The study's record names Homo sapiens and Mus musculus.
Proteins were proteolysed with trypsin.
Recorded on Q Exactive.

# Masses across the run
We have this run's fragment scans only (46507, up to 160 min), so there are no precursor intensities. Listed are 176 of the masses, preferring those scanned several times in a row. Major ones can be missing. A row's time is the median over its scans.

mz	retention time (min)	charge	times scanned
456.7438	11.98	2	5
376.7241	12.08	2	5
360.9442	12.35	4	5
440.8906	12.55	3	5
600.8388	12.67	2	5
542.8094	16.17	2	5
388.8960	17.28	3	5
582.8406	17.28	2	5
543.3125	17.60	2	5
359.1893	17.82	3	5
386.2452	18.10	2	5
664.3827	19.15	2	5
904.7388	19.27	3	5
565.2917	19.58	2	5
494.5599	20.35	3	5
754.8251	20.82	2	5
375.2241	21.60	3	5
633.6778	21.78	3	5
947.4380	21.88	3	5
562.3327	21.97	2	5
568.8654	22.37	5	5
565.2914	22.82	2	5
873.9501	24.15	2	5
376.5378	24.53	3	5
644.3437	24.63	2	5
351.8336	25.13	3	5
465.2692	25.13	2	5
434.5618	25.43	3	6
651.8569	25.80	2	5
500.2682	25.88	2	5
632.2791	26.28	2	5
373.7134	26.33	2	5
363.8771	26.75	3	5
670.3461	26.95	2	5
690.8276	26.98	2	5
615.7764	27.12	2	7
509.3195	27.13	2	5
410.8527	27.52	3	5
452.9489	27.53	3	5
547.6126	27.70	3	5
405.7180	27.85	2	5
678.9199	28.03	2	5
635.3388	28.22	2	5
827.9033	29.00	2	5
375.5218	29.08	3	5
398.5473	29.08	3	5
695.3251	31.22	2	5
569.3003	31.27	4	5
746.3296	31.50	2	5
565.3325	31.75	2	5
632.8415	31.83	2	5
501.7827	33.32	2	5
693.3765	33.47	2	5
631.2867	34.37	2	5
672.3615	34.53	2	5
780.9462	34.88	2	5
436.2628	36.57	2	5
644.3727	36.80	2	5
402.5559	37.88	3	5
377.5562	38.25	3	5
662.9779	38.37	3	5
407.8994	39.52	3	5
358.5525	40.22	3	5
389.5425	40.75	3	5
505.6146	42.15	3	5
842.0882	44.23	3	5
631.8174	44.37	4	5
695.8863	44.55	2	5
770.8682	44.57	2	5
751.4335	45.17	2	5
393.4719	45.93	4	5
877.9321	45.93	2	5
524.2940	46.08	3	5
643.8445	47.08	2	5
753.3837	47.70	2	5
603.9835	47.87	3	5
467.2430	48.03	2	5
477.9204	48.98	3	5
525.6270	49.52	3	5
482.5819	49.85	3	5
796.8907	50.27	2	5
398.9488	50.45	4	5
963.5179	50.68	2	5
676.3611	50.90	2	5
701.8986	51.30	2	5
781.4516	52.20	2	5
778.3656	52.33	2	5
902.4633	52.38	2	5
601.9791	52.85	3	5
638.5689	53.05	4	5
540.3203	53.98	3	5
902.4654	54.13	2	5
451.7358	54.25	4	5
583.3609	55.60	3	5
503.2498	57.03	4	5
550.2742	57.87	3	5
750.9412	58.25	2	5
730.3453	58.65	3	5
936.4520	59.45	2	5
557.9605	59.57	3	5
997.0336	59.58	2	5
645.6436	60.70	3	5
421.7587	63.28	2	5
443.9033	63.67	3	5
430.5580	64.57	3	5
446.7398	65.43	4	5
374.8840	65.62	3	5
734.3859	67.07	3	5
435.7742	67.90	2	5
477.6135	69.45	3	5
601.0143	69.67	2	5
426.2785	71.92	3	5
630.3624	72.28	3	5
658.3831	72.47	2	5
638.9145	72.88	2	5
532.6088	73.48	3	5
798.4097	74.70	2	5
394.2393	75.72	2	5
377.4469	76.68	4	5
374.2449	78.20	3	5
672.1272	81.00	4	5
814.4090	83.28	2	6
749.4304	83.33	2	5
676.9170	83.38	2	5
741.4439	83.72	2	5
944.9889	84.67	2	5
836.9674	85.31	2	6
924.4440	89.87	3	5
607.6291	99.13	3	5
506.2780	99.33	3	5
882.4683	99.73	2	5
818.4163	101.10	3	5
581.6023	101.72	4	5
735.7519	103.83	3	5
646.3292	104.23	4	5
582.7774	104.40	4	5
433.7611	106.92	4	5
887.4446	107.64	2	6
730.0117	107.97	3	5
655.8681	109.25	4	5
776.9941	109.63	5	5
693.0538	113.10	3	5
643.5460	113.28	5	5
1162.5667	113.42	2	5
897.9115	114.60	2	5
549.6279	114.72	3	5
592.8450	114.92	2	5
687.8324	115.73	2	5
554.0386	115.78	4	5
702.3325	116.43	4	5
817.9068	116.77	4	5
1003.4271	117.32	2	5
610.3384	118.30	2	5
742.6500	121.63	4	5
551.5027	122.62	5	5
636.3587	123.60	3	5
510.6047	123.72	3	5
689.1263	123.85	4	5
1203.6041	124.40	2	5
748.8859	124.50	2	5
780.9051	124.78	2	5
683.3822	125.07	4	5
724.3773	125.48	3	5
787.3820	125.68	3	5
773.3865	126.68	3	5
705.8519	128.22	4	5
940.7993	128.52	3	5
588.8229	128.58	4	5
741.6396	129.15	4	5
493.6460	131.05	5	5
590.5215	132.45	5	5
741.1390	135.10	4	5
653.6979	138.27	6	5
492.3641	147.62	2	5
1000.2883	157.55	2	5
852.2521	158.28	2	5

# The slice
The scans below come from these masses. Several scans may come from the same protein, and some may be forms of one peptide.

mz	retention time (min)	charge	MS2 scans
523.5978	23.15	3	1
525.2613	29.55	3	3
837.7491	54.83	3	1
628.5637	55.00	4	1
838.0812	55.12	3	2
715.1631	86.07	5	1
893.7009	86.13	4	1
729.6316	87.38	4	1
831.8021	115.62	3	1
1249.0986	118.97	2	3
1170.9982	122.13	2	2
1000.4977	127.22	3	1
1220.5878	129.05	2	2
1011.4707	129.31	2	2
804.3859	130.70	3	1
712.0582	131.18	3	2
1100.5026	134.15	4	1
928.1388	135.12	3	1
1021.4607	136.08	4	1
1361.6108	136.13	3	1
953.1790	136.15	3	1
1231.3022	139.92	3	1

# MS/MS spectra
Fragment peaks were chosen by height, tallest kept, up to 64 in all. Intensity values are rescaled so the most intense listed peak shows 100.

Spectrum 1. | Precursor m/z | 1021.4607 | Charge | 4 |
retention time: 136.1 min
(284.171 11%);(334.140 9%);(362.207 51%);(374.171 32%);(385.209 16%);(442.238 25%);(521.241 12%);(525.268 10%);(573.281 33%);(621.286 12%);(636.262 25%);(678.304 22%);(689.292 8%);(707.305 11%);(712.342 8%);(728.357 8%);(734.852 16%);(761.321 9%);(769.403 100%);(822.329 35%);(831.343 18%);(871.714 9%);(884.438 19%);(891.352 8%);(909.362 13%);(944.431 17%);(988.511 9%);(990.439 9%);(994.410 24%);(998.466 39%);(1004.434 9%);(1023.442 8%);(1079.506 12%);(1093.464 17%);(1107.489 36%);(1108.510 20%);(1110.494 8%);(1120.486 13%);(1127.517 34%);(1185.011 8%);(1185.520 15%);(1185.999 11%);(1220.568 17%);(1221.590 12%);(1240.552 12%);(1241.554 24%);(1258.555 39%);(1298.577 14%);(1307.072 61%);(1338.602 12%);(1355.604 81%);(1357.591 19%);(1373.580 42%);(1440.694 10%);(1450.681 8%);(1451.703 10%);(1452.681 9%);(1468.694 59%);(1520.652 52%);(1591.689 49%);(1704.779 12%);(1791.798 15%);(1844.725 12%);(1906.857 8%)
Ions assigned: 284.171 is y2 +HK | 442.238 is y4 +GT | 573.281 is y5 +M | 769.403 is y7 +PV | 385.209 is y7(2+) | 884.438 is y8 +D | 1127.517 is y10 +EN | 1258.555 is y11 +M | 1373.580 is y12 +D | 1520.652 is y13 +F | 1591.689 is y14 +A | 1704.779 is y15 +L | 1791.798 is y16 +S | 1906.857 is y17 +D | 1120.486 is y20(2+) +FDA | 1185.011 is y21(2+) +E | 1307.072 is y23(2+) +PF | 871.714 is y23(3+) | 1240.552 is y32(3+) | 362.207 is b3 +TFL | 525.268 is b4 +Y | 1241.554 is b10 | 621.286 is b10(2+) | 1355.604 is b11 +N | 678.304 is b11(2+) | 1468.694 is b12 +I | 734.852 is b12(2+) | 1110.494 is y10-NH3 | 1298.577 is y23-NH3(2+) | 1338.602 is b11-NH3 | 1450.681 is b12-H2O | 1079.506 is b18-NH3(2+) | 1440.694 is a12 | 334.140 is FDA internal | 374.171 is PFE internal | 521.241 is PFEF internal | 636.262 is PFEFD internal | 707.305 is PFEFDA internal | 1185.520 is y21(2+)+i
Leading candidate: TFLYSEEQKDNIPFEFDADSLAFDMENDPVMGTHK at M+2 - 99%

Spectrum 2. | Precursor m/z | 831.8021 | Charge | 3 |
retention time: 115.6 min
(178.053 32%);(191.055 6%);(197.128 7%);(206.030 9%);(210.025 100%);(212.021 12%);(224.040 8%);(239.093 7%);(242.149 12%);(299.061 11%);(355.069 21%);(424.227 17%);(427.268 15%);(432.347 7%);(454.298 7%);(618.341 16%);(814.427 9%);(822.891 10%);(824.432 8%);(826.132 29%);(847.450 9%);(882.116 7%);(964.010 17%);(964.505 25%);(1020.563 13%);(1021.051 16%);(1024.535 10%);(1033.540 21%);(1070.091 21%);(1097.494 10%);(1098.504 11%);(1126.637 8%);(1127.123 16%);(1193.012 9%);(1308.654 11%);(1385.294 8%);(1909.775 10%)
Ions assigned: 847.450 is y7 | 424.227 is y7(2+) | 814.427 is y14(2+) | 964.010 is y17(2+) +GNK | 1020.563 is y18(2+) +L | 1070.091 is y19(2+) +V | 1126.637 is y20(2+) +I | 242.149 is b2 +QL | 454.298 is b4 +IV | 826.132 is prec-NH3(3+) | 964.505 is y17(2+)+i
Leading candidate: QLIVLGNKVDLLPQDAPGYRQR - 90%

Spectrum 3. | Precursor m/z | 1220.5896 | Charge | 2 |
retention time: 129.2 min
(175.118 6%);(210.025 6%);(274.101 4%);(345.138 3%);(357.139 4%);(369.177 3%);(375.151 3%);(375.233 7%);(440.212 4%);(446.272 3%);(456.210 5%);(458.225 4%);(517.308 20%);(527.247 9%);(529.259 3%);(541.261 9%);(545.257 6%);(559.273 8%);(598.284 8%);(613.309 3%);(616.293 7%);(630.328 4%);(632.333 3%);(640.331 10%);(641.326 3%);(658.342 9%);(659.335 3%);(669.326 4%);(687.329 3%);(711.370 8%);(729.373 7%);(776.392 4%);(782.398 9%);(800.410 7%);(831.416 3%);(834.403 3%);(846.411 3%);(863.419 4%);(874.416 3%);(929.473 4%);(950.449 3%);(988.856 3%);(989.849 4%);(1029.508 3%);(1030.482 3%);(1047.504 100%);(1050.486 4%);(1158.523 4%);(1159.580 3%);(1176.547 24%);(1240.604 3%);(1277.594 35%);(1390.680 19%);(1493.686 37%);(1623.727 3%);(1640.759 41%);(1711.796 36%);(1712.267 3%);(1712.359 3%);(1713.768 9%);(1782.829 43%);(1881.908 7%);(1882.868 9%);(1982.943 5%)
Ions assigned: 175.118 is y1 +R | 375.233 is y3 +SI | 446.272 is y4 +A | 517.308 is y5 +A | 632.333 is y6 +D | 776.392 is y8 +GS | 863.419 is y9 +S | 950.449 is y10 +S | 1047.504 is y11 +P | 1176.547 is y12 +E | 1277.594 is y13 +T | 1390.680 is y14 +L | 1493.686 is y15 +C | 1640.759 is y16 +F | 1711.796 is y17 +A | 1782.829 is y18 +A | 1881.908 is y19 +V | 1982.943 is y20 +T | 458.225 is b5 | 559.273 is b6 +T | 658.342 is b7 +V | 729.373 is b8 +A | 800.410 is b9 +A | 1050.486 is b11 +FC | 1029.508 is y11-H2O | 1030.482 is y11-NH3 | 1158.523 is y12-H2O | 687.329 is y14-NH3(2+) | 1623.727 is y16-NH3 | 440.212 is b5-H2O | 541.261 is b6-H2O | 640.331 is b7-H2O | 711.370 is b8-H2O | 782.398 is b9-H2O | 929.473 is b10-H2O | 274.101 is SGE internal | 345.138 is ASGE internal | 375.151 is SGET internal
Leading candidate: LASGETVAAFCLTEPSSGSDAASIR - 99%

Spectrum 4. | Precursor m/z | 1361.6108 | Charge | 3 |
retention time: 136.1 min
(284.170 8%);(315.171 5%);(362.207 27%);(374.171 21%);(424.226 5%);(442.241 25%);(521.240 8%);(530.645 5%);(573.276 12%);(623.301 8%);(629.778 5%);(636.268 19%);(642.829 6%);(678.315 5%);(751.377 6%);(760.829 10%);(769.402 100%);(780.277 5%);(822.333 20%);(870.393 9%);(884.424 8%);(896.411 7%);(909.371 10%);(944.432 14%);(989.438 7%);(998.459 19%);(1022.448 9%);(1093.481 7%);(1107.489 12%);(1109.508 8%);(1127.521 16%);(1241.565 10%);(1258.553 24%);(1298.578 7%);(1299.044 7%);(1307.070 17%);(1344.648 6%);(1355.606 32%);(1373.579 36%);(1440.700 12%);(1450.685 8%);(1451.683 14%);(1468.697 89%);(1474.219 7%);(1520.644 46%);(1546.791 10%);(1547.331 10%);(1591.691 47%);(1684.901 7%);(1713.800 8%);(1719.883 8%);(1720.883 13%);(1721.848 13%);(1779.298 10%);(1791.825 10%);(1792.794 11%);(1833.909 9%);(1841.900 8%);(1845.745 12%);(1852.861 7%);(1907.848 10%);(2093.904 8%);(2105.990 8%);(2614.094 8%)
Ions assigned: 284.170 is y2 +HK | 442.241 is y4 +GT | 573.276 is y5 +M | 769.402 is y7 +PV | 884.424 is y8 +D | 1127.521 is y10 +EN | 1258.553 is y11 +M | 629.778 is y11(2+) | 1373.579 is y12 +D | 1520.644 is y13 +F | 760.829 is y13(2+) | 1591.691 is y14 +A | 1791.825 is y16 +SL | 896.411 is y16(2+) | 989.438 is y18(2+) +AD | 1307.070 is y23(2+) | 362.207 is b3 +TFL | 870.393 is b7 | 998.459 is b8 +Q | 1241.565 is b10 +KD | 1355.606 is b11 +N | 678.315 is b11(2+) | 1468.697 is b12 +I | 424.226 is y4-H2O | 1298.578 is y23-NH3(2+) | 1907.848 is y33-H2O(2+) | 1109.508 is b9-NH3 | 1450.685 is b12-H2O | 1451.683 is b12-NH3 | 1440.700 is a12 | 374.171 is PFE internal | 521.240 is PFEF internal | 623.301 is PVMGTH internal | 636.268 is PFEFD internal
Leading candidate: TFLYSEEQKDNIPFEFDADSLAFDMENDPVMGTHK at M+2 - 99%

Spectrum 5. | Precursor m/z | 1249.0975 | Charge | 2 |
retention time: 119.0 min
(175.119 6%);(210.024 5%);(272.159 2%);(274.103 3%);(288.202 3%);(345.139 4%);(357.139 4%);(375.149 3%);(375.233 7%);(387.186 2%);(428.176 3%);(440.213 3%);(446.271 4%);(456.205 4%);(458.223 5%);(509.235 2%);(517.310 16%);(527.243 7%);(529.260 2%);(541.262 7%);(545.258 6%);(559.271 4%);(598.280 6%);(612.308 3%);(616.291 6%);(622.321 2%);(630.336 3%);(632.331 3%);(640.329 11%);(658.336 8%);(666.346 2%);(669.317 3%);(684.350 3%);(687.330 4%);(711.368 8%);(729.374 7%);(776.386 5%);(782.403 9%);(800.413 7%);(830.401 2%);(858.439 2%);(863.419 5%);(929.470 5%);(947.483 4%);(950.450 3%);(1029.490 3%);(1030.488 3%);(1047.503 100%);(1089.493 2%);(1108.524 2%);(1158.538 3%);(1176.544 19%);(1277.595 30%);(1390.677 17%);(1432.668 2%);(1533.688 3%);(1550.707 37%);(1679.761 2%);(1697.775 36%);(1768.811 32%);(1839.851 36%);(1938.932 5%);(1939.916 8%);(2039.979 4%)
Relative to scan 3, the neutral mass is about 57.02 Da heavier. Shared peaks include scan 3's y6, y8, y9, y10, y11, y12, y13 and y14. Moved by the same mass: that scan's y15 to 1550.707, y16 to 1697.775, y17 to 1768.811, y18 to 1839.851, y19 to 1938.932.
Ions assigned: 175.119 is y1 +R | 288.202 is y2 +I | 375.233 is y3 +S | 446.271 is y4 +A | 517.310 is y5 +A | 632.331 is y6 +D | 776.386 is y8 +GS | 863.419 is y9 +S | 950.450 is y10 +S | 1047.503 is y11 +P | 1176.544 is y12 +E | 1277.595 is y13 +T | 1390.677 is y14 +L | 1550.707 is y15 +C[Carbamidomethyl] | 1697.775 is y16 +F | 1768.811 is y17 +A | 1839.851 is y18 +A | 1938.932 is y19 +V | 2039.979 is y20 +T | 272.159 is b3 +LAS | 458.223 is b5 +GE | 559.271 is b6 +T | 658.336 is b7 +V | 729.374 is b8 +A | 800.413 is b9 +A | 947.483 is b10 +F | 1029.490 is y11-H2O | 1158.538 is y12-H2O | 687.330 is y14-NH3(2+) | 1533.688 is y15-NH3 | 1679.761 is y16-H2O | 440.213 is b5-H2O | 541.262 is b6-H2O | 640.329 is b7-H2O | 711.368 is b8-H2O | 782.403 is b9-H2O | 929.470 is b10-H2O | 1089.493 is b11-H2O | 1432.668 is b14-H2O | 274.103 is SGE internal | 345.139 is ASGE internal | 375.149 is SGET internal | 387.186 is GETV internal | 1030.488 is y11-H2O+i
Leading candidate: LASGETVAAFC[Carbamidomethyl]LTEPSSGSDAASIR - 99%

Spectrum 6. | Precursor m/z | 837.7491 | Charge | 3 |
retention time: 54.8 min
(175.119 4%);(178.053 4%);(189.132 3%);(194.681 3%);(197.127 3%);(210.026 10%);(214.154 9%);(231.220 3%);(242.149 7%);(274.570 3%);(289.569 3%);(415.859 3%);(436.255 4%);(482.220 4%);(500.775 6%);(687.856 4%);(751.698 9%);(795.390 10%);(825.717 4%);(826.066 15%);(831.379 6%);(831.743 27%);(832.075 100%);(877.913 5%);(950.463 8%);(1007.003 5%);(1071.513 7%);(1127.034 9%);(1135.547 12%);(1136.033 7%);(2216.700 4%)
Ions assigned: 175.119 is y1 +R | 436.255 is y6(2+) | 500.775 is y7(2+) +E | 950.463 is y14(2+) | 1007.003 is y15(2+) +L | 1071.513 is y16(2+) +E | 1135.547 is y17(2+) +Q | 242.149 is b2 +QL | 877.913 is y13-NH3(2+) | 1127.034 is y17-NH3(2+) | 482.220 is b4-NH3 | 214.154 is a2 | 831.743 is prec-H2O(3+) | 832.075 is prec-NH3(3+)
Leading candidate: QLQELQQQQEEEERQRQQR - 90%

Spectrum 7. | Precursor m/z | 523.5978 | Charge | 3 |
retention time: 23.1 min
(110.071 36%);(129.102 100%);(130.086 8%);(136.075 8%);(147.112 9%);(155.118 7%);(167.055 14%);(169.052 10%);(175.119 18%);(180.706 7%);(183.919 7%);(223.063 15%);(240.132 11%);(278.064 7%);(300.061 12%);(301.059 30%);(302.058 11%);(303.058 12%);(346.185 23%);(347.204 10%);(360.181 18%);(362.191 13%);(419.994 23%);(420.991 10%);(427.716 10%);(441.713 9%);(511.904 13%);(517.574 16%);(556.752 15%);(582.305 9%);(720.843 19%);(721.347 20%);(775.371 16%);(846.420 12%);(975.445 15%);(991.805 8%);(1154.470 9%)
Ions assigned: 175.119 is y1 +R | 347.204 is y3 +AT | 775.371 is y7 | 846.420 is y8 +A | 975.445 is y9 +E | 556.752 is y10(2+) +H | 720.843 is y14(2+) | 362.191 is b7(2+) | 110.071 is immonium H | 721.347 is y14(2+)+i
Leading candidate: KASGLHEADQNAATR - 99%

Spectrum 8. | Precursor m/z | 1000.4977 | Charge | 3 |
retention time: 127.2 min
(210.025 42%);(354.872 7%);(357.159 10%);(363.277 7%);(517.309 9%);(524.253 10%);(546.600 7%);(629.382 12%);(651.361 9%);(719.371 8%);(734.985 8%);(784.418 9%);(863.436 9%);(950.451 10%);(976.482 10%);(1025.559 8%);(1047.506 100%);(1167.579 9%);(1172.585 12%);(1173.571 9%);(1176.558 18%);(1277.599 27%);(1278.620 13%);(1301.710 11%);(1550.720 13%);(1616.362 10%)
Ions assigned: 517.309 is y5 | 719.371 is y7 +SD | 863.436 is y9 +SG | 950.451 is y10 +S | 1047.506 is y11 +P | 524.253 is y11(2+) | 1176.558 is y12 +E | 1277.599 is y13 +T | 1550.720 is y15 +C[Carbamidomethyl]L | 1301.710 is b13 | 651.361 is b13(2+) | 976.482 is b18(2+)
Leading candidate: YLPKLASGETVAAFC[Carbamidomethyl]LTEPSSGSDAASIR at M+1 - 90%

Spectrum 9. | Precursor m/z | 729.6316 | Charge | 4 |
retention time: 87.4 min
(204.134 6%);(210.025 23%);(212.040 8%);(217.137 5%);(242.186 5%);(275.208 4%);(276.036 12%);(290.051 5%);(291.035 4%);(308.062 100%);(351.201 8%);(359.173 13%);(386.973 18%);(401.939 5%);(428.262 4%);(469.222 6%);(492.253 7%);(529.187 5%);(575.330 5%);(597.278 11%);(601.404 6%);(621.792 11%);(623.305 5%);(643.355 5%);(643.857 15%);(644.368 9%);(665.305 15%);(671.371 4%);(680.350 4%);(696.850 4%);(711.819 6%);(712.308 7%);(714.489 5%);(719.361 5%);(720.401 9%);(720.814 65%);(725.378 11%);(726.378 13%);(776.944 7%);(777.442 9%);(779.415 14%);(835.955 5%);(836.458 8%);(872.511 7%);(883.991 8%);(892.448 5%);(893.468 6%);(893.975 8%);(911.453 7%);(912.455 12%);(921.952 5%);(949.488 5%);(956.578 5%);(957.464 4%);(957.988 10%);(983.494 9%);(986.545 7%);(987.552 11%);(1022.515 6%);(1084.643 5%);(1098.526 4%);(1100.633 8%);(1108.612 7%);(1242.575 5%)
Ions assigned: 275.208 is y2 +KK | 601.404 is y5 +NVL | 714.489 is y6 +L | 956.578 is y8 +NQ | 1084.643 is y9 +Q | 671.371 is y11(2+) +QE | 779.415 is y13(2+) +SE | 835.955 is y14(2+) +L | 893.468 is y15(2+) +D | 957.988 is y16(2+) +E | 1022.515 is y17(2+) +E | 242.186 is b2 +LK | 623.305 is b11(2+) | 949.488 is y16-NH3(2+) | 492.253 is b9-H2O(2+) | 725.378 is prec-NH3(4+) | 836.458 is y14(2+)+i | 893.975 is y15(2+)+i
Leading candidate: LKKDSTQAEEDLSEQEQNQLNVLKK - 99%

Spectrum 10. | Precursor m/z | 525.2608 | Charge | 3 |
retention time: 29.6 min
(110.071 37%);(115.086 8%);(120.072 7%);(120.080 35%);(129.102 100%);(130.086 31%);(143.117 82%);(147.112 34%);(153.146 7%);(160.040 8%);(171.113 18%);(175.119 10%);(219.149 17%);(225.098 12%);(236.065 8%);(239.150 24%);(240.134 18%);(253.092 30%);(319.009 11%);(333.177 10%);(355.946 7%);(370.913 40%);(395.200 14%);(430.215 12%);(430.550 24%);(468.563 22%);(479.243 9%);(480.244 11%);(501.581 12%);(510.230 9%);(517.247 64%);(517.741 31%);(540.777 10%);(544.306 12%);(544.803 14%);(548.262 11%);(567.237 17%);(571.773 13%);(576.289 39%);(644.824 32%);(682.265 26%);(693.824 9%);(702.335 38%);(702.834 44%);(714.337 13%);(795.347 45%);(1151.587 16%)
Ions assigned: 147.112 is y1 +K | 333.177 is y3 +GE | 480.244 is y4 +F | 540.777 is y9(2+) | 1151.587 is y10 +A | 576.289 is y10(2+) | 644.824 is y11(2+) +H | 430.215 is y11(3+) | 702.335 is y12(2+) +D | 468.563 is y12(3+) | 501.581 is y13(3+) +V | 171.113 is b2 +AV | 714.337 is b13(2+) | 129.102 is y1-H2O | 130.086 is y1-NH3 | 693.824 is y12-NH3(2+) | 143.117 is a2 | 110.071 is immonium H | 120.080 is immonium F | 702.834 is y12(2+)+i
Leading candidate: AVDHATNRTQFGEK - 99%

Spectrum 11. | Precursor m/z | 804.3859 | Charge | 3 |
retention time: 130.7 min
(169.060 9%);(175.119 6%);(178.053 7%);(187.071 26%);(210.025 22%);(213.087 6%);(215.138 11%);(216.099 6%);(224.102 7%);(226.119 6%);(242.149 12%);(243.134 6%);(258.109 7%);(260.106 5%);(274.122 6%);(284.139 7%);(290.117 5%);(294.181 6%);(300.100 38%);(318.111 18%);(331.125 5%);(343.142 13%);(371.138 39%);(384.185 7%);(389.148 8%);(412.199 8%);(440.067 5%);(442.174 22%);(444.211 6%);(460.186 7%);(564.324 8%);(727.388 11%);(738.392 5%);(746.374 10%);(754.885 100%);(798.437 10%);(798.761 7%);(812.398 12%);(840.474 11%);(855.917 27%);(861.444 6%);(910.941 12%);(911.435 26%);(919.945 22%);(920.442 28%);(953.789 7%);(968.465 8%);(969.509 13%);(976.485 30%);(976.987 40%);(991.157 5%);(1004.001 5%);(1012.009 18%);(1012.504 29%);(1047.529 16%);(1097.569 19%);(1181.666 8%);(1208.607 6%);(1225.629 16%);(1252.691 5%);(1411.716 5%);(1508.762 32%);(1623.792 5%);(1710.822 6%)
Ions assigned: 294.181 is y2 +FK | 564.324 is y4 +RN | 727.388 is y5 +Y | 840.474 is y6 +L | 969.509 is y7 +E | 1097.569 is y8 +Q | 1225.629 is y9 +Q | 1411.716 is y10 +W | 1508.762 is y11 +P | 754.885 is y11(2+) | 1623.792 is y12 +D | 812.398 is y12(2+) | 1710.822 is y13 +S | 855.917 is y13(2+) | 919.945 is y14(2+) +Q | 976.485 is y15(2+) +L | 1012.009 is y16(2+) +A | 1047.529 is y17(2+) +A | 187.071 is b2 +EG | 318.111 is b3 +M | 389.148 is b4 +A | 460.186 is b5 +A | 1208.607 is y9-NH3 | 746.374 is y11-NH3(2+) | 910.941 is y14-H2O(2+) | 911.435 is y14-NH3(2+) | 169.060 is b2-H2O | 300.100 is b3-H2O | 371.138 is b4-H2O | 442.174 is b5-H2O | 290.117 is a3 | 213.087 is DP internal | 215.138 is EL-CO internal | 216.099 is QS internal | 242.149 is LQ internal | 243.134 is EL internal | 258.109 is QE internal | 260.106 is GMA internal | 274.122 is MAA internal | 284.139 is PW internal | 331.125 is QSD internal | 412.199 is PWQ internal | 444.211 is LQSD internal | 920.442 is y14(2+)+i | 976.987 is y15(2+)+i | 1012.504 is y16(2+)+i
Leading candidate: EGMAALQSDPWQQELYRNFK - 99%

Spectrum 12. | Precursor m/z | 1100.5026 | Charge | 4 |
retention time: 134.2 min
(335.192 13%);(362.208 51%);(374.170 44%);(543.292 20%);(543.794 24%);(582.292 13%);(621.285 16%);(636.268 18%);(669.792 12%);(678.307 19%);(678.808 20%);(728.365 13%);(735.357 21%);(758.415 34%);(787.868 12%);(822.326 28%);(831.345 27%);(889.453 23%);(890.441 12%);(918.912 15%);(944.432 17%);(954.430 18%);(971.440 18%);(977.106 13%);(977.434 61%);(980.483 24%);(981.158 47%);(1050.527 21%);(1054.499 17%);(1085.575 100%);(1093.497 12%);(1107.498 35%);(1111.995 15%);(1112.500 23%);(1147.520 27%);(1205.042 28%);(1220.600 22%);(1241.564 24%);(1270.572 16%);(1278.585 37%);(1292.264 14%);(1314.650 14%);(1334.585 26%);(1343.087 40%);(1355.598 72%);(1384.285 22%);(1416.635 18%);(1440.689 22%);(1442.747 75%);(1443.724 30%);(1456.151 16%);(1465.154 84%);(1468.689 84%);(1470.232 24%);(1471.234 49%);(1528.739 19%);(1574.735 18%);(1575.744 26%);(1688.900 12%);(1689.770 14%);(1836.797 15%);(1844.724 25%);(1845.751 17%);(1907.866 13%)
Ions assigned: 335.192 is y3 +STK | 758.415 is y7 | 889.453 is y8 +M | 1085.575 is y10 +PV | 543.292 is y10(2+) | 1314.650 is y12 +ND | 1574.735 is y14 +ME | 787.868 is y14(2+) | 1689.770 is y15 +D | 1836.797 is y16 +F | 918.912 is y16(2+) | 1907.866 is y17 +A | 954.430 is y17(2+) | 1054.499 is y19(2+) +SL | 1111.995 is y20(2+) +D | 1147.520 is y21(2+) +A | 1205.042 is y22(2+) +D | 1278.585 is y23(2+) +F | 1343.087 is y24(2+) +E | 1416.635 is y25(2+) +F | 1465.154 is y26(2+) +P | 977.106 is y26(3+) | 362.208 is b3 +TFL | 1241.564 is b10 | 621.285 is b10(2+) | 1355.598 is b11 +N | 678.307 is b11(2+) | 1468.689 is b12 +I | 1334.585 is y24-NH3(2+) | 1456.151 is y26-H2O(2+) | 669.792 is b11-NH3(2+) | 1440.689 is a12 | 374.170 is PFE internal | 636.268 is PFEFD internal | 543.794 is y10(2+)+i | 678.808 is b11(2+)+i | 977.434 is y26(3+)+i | 1112.500 is y20(2+)+i | 1575.744 is y14+i
Leading candidate: TFLYSEEQKDNIPFEFDADSLAFDMENDPVMGTHKSTK at M+2 - 99%

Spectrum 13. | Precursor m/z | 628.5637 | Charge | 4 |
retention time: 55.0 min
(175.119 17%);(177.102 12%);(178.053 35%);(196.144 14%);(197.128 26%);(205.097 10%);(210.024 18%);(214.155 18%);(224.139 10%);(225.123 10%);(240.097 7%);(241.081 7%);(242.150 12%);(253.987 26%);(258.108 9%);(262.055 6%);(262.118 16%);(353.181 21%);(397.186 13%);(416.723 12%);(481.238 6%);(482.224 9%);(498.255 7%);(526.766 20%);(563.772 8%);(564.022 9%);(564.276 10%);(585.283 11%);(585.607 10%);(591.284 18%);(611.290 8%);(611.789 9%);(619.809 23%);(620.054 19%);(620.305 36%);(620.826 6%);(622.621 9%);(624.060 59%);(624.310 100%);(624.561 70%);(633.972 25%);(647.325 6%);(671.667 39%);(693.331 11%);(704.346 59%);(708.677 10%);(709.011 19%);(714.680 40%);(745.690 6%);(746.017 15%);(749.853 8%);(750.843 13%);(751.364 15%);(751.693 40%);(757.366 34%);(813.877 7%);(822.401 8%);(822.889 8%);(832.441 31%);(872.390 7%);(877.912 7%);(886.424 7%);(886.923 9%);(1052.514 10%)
Ions assigned: 175.119 is y1 +R | 822.401 is y12(2+) | 886.424 is y13(2+) +Q | 591.284 is y13(3+) | 633.972 is y14(3+) +Q | 671.667 is y15(3+) +L | 714.680 is y16(3+) +E | 757.366 is y17(3+) +Q | 242.150 is b2 +QL | 749.853 is y11-NH3(2+) | 813.877 is y12-NH3(2+) | 877.912 is y13-NH3(2+) | 224.139 is b2-H2O | 225.123 is b2-NH3 | 353.181 is b3-NH3 | 481.238 is b4-H2O | 482.224 is b4-NH3 | 214.155 is a2 | 624.060 is prec-H2O(4+) | 624.310 is prec-NH3(4+) | 624.561 is prec-NH3(4+)+i | 886.923 is y13(2+)+i
Leading candidate: QLQELQQQQEEEERQRQQR - 90%
Likely co-fragmented peptide: GFGYKGSTFHR (2+), giving 205.097 is b2 | 262.118 is b3 | 647.325 is y5 | 704.346 is y6 | 832.441 is y7

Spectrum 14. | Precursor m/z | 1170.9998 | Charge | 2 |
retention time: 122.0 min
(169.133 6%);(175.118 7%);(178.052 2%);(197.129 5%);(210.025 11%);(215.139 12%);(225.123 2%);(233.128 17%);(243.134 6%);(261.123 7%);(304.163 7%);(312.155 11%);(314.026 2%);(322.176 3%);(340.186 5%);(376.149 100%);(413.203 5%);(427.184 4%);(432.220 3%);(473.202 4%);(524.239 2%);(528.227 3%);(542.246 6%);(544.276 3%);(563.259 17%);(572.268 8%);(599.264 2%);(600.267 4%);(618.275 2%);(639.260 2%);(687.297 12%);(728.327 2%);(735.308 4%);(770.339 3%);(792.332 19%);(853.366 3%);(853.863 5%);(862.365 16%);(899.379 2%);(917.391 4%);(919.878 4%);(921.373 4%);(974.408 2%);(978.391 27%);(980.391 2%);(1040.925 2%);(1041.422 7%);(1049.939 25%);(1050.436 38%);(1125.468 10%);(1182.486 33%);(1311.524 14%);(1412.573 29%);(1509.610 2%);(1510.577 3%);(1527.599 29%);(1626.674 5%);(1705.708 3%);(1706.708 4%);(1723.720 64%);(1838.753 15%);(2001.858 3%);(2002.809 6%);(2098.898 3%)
Ions assigned: 175.118 is y1 +R | 304.163 is y2 +E | 432.220 is y3 +Q | 563.259 is y4 +M | 735.308 is y6 +GD | 792.332 is y7 +G | 921.373 is y8 +E | 978.391 is y9 +G | 1125.468 is y10 +F | 1182.486 is y11 +G | 1311.524 is y12 +E | 1412.573 is y13 +T | 1527.599 is y14 +D | 1626.674 is y15 +V | 1723.720 is y16 +P | 862.365 is y16(2+) | 1838.753 is y17 +D | 919.878 is y17(2+) | 1049.939 is y19(2+) +PY | 243.134 is b2 +EL | 340.186 is b3 +P | 618.275 is b5 +YD | 1510.577 is y14-NH3 | 1705.708 is y16-H2O | 1706.708 is y16-NH3 | 853.366 is y16-H2O(2+) | 853.863 is y16-NH3(2+) | 1040.925 is y19-H2O(2+) | 1041.422 is y19-NH3(2+) | 225.123 is b2-H2O | 322.176 is b3-H2O | 600.267 is b5-H2O | 215.139 is a2 | 169.133 is PV-CO internal | 197.129 is PV internal | 233.128 is PY-CO internal | 261.123 is PY internal | 312.155 is DPV internal | 376.149 is PYD internal | 413.203 is PVDT internal | 427.184 is DPVD internal | 473.202 is PYDP internal | 542.246 is PVDTE internal | 572.268 is PYDPV internal | 599.264 is PVDTEG internal | 687.297 is PYDPVD internal | 1050.436 is y19(2+)+i
Leading candidate: ELPYDPVDTEGFGEGGDMQER - 99%

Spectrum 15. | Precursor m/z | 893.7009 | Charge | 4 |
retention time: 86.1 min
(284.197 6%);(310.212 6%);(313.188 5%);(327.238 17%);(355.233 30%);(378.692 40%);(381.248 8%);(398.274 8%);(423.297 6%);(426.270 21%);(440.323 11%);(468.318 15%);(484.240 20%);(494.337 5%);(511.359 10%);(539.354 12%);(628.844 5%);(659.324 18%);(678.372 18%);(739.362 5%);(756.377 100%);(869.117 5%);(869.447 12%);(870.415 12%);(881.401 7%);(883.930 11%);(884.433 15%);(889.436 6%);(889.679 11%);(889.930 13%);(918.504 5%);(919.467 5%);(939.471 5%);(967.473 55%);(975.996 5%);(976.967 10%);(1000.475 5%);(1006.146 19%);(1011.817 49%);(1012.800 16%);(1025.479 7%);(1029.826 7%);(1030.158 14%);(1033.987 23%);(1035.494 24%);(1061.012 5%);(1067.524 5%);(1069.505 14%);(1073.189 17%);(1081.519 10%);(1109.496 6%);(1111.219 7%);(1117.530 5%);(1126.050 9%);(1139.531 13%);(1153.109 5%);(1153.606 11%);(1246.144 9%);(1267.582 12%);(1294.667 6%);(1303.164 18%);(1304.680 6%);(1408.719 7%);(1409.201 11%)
Ions assigned: 659.324 is y5 | 756.377 is y6 +P | 378.692 is y6(2+) | 870.415 is y7 +N | 967.473 is y8 +P | 484.240 is y8(2+) | 1081.519 is y9 +N | 1267.582 is y11 +GE | 1011.817 is y27(3+) | 1035.494 is y28(3+) +A | 1073.189 is y29(3+) +L | 355.233 is b4 | 468.318 is b5 +L | 539.354 is b6 +A | 918.504 is b18(2+) | 1153.109 is b22(2+) | 1246.144 is b24(2+) +GE | 1303.164 is b25(2+) +N | 869.117 is b25(3+) | 1408.719 is b27(2+) +PN | 939.471 is b27(3+) | 739.362 is y6-NH3 | 1294.667 is b25-NH3(2+) | 327.238 is a4 | 440.323 is a5 | 511.359 is a6 | 889.436 is prec-NH3(4+) | 284.197 is GLL internal | 869.447 is b25(3+)+i | 1153.606 is b22(2+)+i
Leading candidate: AGLLLAPGHQGPQRPVKDEPQDGENPNPPNWSR - 90%

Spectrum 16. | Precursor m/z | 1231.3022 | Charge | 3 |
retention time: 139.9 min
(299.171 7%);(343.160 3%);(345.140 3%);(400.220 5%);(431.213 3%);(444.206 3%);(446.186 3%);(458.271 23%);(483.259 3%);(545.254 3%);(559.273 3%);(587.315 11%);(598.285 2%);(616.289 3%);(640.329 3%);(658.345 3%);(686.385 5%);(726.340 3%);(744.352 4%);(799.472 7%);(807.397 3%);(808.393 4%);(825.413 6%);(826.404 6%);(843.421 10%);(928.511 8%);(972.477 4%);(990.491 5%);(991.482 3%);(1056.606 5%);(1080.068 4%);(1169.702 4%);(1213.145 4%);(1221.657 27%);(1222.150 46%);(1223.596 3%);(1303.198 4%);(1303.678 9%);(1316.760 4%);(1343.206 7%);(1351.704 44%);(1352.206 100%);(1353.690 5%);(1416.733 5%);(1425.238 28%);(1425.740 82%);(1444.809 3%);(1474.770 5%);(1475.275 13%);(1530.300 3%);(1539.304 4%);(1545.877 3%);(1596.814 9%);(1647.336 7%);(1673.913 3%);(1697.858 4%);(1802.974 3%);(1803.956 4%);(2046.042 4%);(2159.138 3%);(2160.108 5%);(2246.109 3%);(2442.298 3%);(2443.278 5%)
Ions assigned: 458.271 is y4 | 587.315 is y5 +E | 686.385 is y6 +V | 799.472 is y7 +L | 928.511 is y8 +E | 1056.606 is y9 +K | 1169.702 is y10 +L | 1316.760 is y11 +F | 1444.809 is y12 +Q | 1545.877 is y13 +T | 1673.913 is y14 +Q | 1802.974 is y15 +E | 2046.042 is y17 +NE | 2159.138 is y18 +L | 1080.068 is y18(2+) | 2442.298 is y21 +PSV | 1221.657 is y21(2+) | 1303.198 is y22(2+) +Y | 1351.704 is y23(2+) +P | 1425.238 is y24(2+) +F | 1474.770 is y25(2+) +V | 299.171 is b3 +GQL | 400.220 is b4 +T | 616.289 is b6 +TD | 744.352 is b7 +Q | 843.421 is b8 +V | 990.491 is b9 +F | 1213.145 is y21-NH3(2+) | 1343.206 is y23-NH3(2+) | 1416.733 is y24-NH3(2+) | 1530.300 is y26-NH3(2+) | 483.259 is b5-H2O | 598.285 is b6-H2O | 726.340 is b7-H2O | 825.413 is b8-H2O | 826.404 is b8-NH3 | 972.477 is b9-H2O | 343.160 is DQV internal | 345.140 is TDQ internal | 431.213 is LTTD internal | 444.206 is TDQV internal | 446.186 is TTDQ internal | 640.329 is PSVLNE internal | 1222.150 is y21(2+)+i | 1352.206 is y23(2+)+i | 1425.740 is y24(2+)+i | 1475.275 is y25(2+)+i
Leading candidate: GQLTTDQVFPYPSVLNEEQTQFLKELVEPVSR - 99%

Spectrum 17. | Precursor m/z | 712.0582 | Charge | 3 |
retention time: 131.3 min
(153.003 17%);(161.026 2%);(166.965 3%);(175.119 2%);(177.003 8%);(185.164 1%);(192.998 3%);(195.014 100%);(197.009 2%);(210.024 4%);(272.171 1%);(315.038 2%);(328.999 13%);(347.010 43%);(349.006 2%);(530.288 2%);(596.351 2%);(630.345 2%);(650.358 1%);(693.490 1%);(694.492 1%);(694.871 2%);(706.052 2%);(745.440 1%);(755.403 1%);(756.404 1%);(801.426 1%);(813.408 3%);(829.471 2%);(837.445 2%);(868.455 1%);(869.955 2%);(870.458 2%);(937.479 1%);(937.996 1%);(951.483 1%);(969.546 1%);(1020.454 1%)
Ions assigned: no assignments
Leading candidate: none found

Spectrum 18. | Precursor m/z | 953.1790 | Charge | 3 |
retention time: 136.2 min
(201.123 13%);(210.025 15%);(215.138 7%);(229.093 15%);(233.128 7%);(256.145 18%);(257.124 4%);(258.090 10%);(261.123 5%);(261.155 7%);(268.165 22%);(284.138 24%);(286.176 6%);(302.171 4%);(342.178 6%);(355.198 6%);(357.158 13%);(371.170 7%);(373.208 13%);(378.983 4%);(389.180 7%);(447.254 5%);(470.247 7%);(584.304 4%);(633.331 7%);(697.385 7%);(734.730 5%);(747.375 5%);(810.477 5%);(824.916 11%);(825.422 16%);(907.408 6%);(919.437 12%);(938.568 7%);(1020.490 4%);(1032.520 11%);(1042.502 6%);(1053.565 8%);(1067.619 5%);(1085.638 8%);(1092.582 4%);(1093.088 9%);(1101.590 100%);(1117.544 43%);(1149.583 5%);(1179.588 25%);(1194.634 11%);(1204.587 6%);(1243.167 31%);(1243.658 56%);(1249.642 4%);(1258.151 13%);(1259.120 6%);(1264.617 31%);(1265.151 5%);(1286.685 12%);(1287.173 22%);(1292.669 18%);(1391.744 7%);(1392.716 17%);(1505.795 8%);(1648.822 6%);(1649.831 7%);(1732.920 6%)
Ions assigned: 633.331 is y5 | 747.375 is y6 +N | 907.408 is y7 +C[Carbamidomethyl] | 1020.490 is y8 +I | 1117.544 is y9 +P | 1264.617 is y10 +F | 1392.716 is y11 +K | 1505.795 is y12 +L | 1732.920 is y14 +NL | 1101.590 is y19(2+) | 1194.634 is y20(2+) +W | 1243.167 is y21(2+) +P | 1286.685 is y22(2+) +S | 286.176 is b3 +ATI | 373.208 is b4 +S | 1092.582 is y19-H2O(2+) | 1093.088 is y19-NH3(2+) | 268.165 is b3-H2O | 355.198 is b4-H2O | 201.123 is IS internal | 215.138 is TI internal | 233.128 is PY-CO internal | 256.145 is PW-CO internal | 261.123 is PY internal | 284.138 is PW internal | 302.171 is TIS internal | 371.170 is SPW internal | 584.304 is PGTTLN internal
Leading candidate: ATISPWPGTTLNLLKFPIC[Carbamidomethyl]NPTPYR - 90%

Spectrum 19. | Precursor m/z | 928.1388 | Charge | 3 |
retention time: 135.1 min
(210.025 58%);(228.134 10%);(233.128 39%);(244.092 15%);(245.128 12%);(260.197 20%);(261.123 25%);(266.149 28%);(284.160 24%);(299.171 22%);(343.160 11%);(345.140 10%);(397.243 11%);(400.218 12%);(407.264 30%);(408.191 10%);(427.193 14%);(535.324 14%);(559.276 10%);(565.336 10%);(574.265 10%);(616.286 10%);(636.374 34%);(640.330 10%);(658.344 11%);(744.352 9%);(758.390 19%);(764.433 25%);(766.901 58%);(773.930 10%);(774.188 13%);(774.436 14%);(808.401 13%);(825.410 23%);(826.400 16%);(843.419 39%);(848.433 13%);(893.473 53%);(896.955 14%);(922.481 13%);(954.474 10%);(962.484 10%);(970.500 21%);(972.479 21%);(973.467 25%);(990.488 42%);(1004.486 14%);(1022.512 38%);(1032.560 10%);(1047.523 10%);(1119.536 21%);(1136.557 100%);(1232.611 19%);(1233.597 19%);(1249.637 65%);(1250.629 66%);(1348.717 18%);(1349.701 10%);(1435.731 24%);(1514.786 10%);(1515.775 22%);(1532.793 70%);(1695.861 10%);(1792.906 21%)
Against scan 16, this peptide measures about 909.49 Da lighter. Recurring here: that scan's b3, b4, b6, b7, b8 and b9. Moved by the same mass: that scan's y11 to 407.264 (y3 here), y12 to 535.324 (y4 here), y13 to 636.374 (y5 here), y14 to 764.433 (y6 here), y15 to 893.473 (y7 here).
Ions assigned: 260.197 is y2 +LK | 407.264 is y3 +F | 535.324 is y4 +Q | 636.374 is y5 +T | 764.433 is y6 +Q | 893.473 is y7 +E | 1022.512 is y8 +E | 1136.557 is y9 +N | 1249.637 is y10 +L | 1348.717 is y11 +V | 1435.731 is y12 +S | 1532.793 is y13 +P | 766.901 is y13(2+) | 1695.861 is y14 +Y | 848.433 is y14(2+) | 1792.906 is y15 +P | 896.955 is y15(2+) | 970.500 is y16(2+) +F | 299.171 is b3 +GQL | 400.218 is b4 +T | 616.286 is b6 +TD | 744.352 is b7 +Q | 843.419 is b8 +V | 990.488 is b9 +F | 1119.536 is y9-NH3 | 1514.786 is y13-H2O | 758.390 is y13-NH3(2+) | 825.410 is b8-H2O | 826.400 is b8-NH3 | 972.479 is b9-H2O | 973.467 is b9-NH3 | 228.134 is QV internal | 233.128 is PY-CO internal | 244.092 is DQ internal | 245.128 is FP internal | 261.123 is PY internal | 266.149 is PSV-H2O internal | 284.160 is PSV internal | 343.160 is DQV internal | 345.140 is TDQ internal | 397.243 is PSVL internal | 408.191 is FPY internal | 640.330 is PSVLNE internal
Leading candidate: GQLTTDQVFPYPSVLNEEQTQFLK - 99%

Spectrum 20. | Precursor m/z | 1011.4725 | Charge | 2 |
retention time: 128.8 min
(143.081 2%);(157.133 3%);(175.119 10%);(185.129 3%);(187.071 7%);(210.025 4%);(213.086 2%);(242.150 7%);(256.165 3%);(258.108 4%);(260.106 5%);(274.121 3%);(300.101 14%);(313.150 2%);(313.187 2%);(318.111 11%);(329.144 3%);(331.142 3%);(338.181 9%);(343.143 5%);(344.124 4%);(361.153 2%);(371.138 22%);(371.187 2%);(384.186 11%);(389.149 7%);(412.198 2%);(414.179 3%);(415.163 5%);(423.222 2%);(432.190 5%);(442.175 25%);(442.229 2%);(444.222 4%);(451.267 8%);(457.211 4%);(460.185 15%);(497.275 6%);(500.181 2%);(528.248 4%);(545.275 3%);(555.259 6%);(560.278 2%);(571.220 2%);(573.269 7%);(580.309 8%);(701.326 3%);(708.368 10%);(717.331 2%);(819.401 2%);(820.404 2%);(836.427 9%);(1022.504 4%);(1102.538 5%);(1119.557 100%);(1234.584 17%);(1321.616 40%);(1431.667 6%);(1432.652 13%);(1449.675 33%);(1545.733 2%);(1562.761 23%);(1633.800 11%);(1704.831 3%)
Against scan 11, this peptide measures about 389.21 Da lighter. Shared peaks include that scan's b2, b3, b4 and b5. Moved by the same mass: that scan's y4 to 175.119 (y1 here), y5 to 338.181 (y2 here), y6 to 451.267 (y3 here), y7 to 580.309 (y4 here), y8 to 708.368 (y5 here).
Ions assigned: 175.119 is y1 +R | 338.181 is y2 +Y | 451.267 is y3 +L | 580.309 is y4 +E | 708.368 is y5 +Q | 836.427 is y6 +Q | 1022.504 is y7 +W | 1119.557 is y8 +P | 560.278 is y8(2+) | 1234.584 is y9 +D | 1321.616 is y10 +S | 1449.675 is y11 +Q | 1562.761 is y12 +L | 1633.800 is y13 +A | 1704.831 is y14 +A | 187.071 is b2 +EG | 318.111 is b3 +M | 389.149 is b4 +A | 460.185 is b5 +A | 573.269 is b6 +L | 701.326 is b7 +Q | 819.401 is y6-NH3 | 1102.538 is y8-NH3 | 1431.667 is y11-H2O | 1432.652 is y11-NH3 | 1545.733 is y12-NH3 | 300.101 is b3-H2O | 371.138 is b4-H2O | 442.175 is b5-H2O | 555.259 is b6-H2O | 361.153 is a4 | 432.190 is a5 | 545.275 is a6 | 143.081 is AA internal | 157.133 is AL-CO internal | 185.129 is AL internal | 213.086 is DP internal | 242.150 is LQ internal | 256.165 is AAL internal | 258.108 is QE internal | 260.106 is GMA internal | 274.121 is MAA internal | 313.187 is ALQ internal | 331.142 is GMAA internal | 412.198 is PWQ internal | 820.404 is y6-NH3+i
Leading candidate: EGMAALQSDPWQQELYR - 99%

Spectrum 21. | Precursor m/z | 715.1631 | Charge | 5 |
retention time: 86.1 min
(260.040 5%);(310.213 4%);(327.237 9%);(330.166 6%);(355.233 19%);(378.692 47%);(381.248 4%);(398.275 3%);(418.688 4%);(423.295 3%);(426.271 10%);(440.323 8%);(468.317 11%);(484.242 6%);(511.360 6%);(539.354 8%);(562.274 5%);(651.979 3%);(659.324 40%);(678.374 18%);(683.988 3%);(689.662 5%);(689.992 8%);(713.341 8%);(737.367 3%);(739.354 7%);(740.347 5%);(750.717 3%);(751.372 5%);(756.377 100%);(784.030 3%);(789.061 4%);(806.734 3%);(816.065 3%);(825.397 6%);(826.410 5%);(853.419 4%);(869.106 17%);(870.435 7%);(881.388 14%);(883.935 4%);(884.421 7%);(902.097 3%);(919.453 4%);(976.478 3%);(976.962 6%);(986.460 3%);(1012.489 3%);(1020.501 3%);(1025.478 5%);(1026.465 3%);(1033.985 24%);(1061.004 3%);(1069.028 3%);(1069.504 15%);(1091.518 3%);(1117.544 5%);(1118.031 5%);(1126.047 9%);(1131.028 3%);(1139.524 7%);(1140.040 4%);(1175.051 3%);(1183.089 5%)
Same neutral mass as scan 15, at another charge and at about the same time. The peaks in common include scan 15's b4, b5, b6, b25(3+), y5, y6, y6(2+) and y8(2+).
Ions assigned: 562.274 is y4 | 659.324 is y5 +P | 330.166 is y5(2+) | 756.377 is y6 +P | 378.692 is y6(2+) | 484.242 is y8(2+) +PN | 355.233 is b4 | 468.317 is b5 +L | 539.354 is b6 +A | 869.106 is b25(3+) | 739.354 is y6-NH3 | 327.237 is a4 | 440.323 is a5 | 511.360 is a6
Leading candidate: AGLLLAPGHQGPQRPVKDEPQDGENPNPPNWSR - 90%

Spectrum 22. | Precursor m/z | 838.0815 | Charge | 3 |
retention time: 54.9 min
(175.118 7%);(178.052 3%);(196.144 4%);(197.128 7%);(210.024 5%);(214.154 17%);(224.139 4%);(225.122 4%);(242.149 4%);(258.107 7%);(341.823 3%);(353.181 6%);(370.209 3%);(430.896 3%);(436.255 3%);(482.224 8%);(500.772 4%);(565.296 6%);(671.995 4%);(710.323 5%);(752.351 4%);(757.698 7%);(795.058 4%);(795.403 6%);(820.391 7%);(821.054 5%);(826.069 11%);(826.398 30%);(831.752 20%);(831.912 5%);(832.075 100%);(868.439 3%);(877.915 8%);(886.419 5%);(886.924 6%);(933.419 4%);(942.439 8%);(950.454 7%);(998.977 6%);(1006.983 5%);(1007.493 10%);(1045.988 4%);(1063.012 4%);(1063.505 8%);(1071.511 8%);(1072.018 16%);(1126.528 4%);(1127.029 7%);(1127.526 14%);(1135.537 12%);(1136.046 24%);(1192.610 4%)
Ions assigned: 175.118 is y1 +R | 436.255 is y6(2+) | 500.772 is y7(2+) +E | 565.296 is y8(2+) +E | 886.419 is y13(2+) | 950.454 is y14(2+) +Q | 1006.983 is y15(2+) +L | 1071.511 is y16(2+) +E | 1135.537 is y17(2+) +Q | 795.058 is y18(3+) +L | 242.149 is b2 +QL | 370.209 is b3 +Q | 868.439 is b7 | 877.915 is y13-NH3(2+) | 1063.012 is y16-NH3(2+) | 1126.528 is y17-H2O(2+) | 1127.029 is y17-NH3(2+) | 224.139 is b2-H2O | 225.122 is b2-NH3 | 353.181 is b3-NH3 | 482.224 is b4-NH3 | 214.154 is a2 | 831.752 is prec-H2O(3+) | 832.075 is prec-NH3(3+) | 258.107 is QE internal | 886.924 is y13(2+)+i | 1063.505 is y16-NH3(2+)+i | 1072.018 is y16(2+)+i | 1127.526 is y17-NH3(2+)+i | 1136.046 is y17(2+)+i
Leading candidate: QLQELQQQQEEEERQRQQR at M+1 - 99%

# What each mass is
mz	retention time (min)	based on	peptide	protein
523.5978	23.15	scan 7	KASGLHEADQNAATR	PDP2
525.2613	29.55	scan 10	AVDHATNRTQFGEK	ACADVL
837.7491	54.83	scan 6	QLQELQQQQEEEERQRQQR	NOA1
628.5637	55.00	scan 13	QLQELQQQQEEEERQRQQR	NOA1
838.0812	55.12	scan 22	QLQELQQQQEEEERQRQQR at M+1	NOA1
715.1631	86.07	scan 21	AGLLLAPGHQGPQRPVKDEPQDGENPNPPNWSR	NOA1
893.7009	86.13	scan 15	AGLLLAPGHQGPQRPVKDEPQDGENPNPPNWSR	NOA1
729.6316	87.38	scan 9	LKKDSTQAEEDLSEQEQNQLNVLKK	NOA1
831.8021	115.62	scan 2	QLIVLGNKVDLLPQDAPGYRQR	NOA1
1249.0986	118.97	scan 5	LASGETVAAFC[Carbamidomethyl]LTEPSSGSDAASIR	ACADVL
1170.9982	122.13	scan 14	ELPYDPVDTEGFGEGGDMQER	NOA1
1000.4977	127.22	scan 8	YLPKLASGETVAAFC[Carbamidomethyl]LTEPSSGSDAASIR at M+1	ACADVL
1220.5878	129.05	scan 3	LASGETVAAFCLTEPSSGSDAASIR	ACADVL
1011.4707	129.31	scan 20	EGMAALQSDPWQQELYR	ACADVL
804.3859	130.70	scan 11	EGMAALQSDPWQQELYRNFK	ACADVL
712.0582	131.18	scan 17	unlabelled	-
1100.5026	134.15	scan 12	TFLYSEEQKDNIPFEFDADSLAFDMENDPVMGTHKSTK at M+2	NOA1
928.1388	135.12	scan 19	GQLTTDQVFPYPSVLNEEQTQFLK	ACADVL
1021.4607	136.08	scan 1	TFLYSEEQKDNIPFEFDADSLAFDMENDPVMGTHK at M+2	NOA1
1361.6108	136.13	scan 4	TFLYSEEQKDNIPFEFDADSLAFDMENDPVMGTHK at M+2	NOA1
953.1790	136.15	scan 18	ATISPWPGTTLNLLKFPIC[Carbamidomethyl]NPTPYR	NOA1
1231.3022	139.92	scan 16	GQLTTDQVFPYPSVLNEEQTQFLKELVEPVSR	ACADVL

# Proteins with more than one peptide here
- Scans 1, 2, 4, 6, 9, 12, 13, 14, 15, 18, 21 and 22: 8 peptides of Nitric oxide-associated protein 1 (NOA1, Q8NC60). These scans cover residues 51-71, 90-108, 242-263, 275-307, 375-399, 407-431 and 442-479 of its 698 residues.
- Scans 3, 5, 8, 10, 11, 16, 19 and 20: 7 peptides of Very long-chain specific acyl-CoA dehydrogenase, mitochondrial (ACADVL, P49748). These scans cover residues 80-111, 201-229, 359-372 and 616-635 of its 655 residues.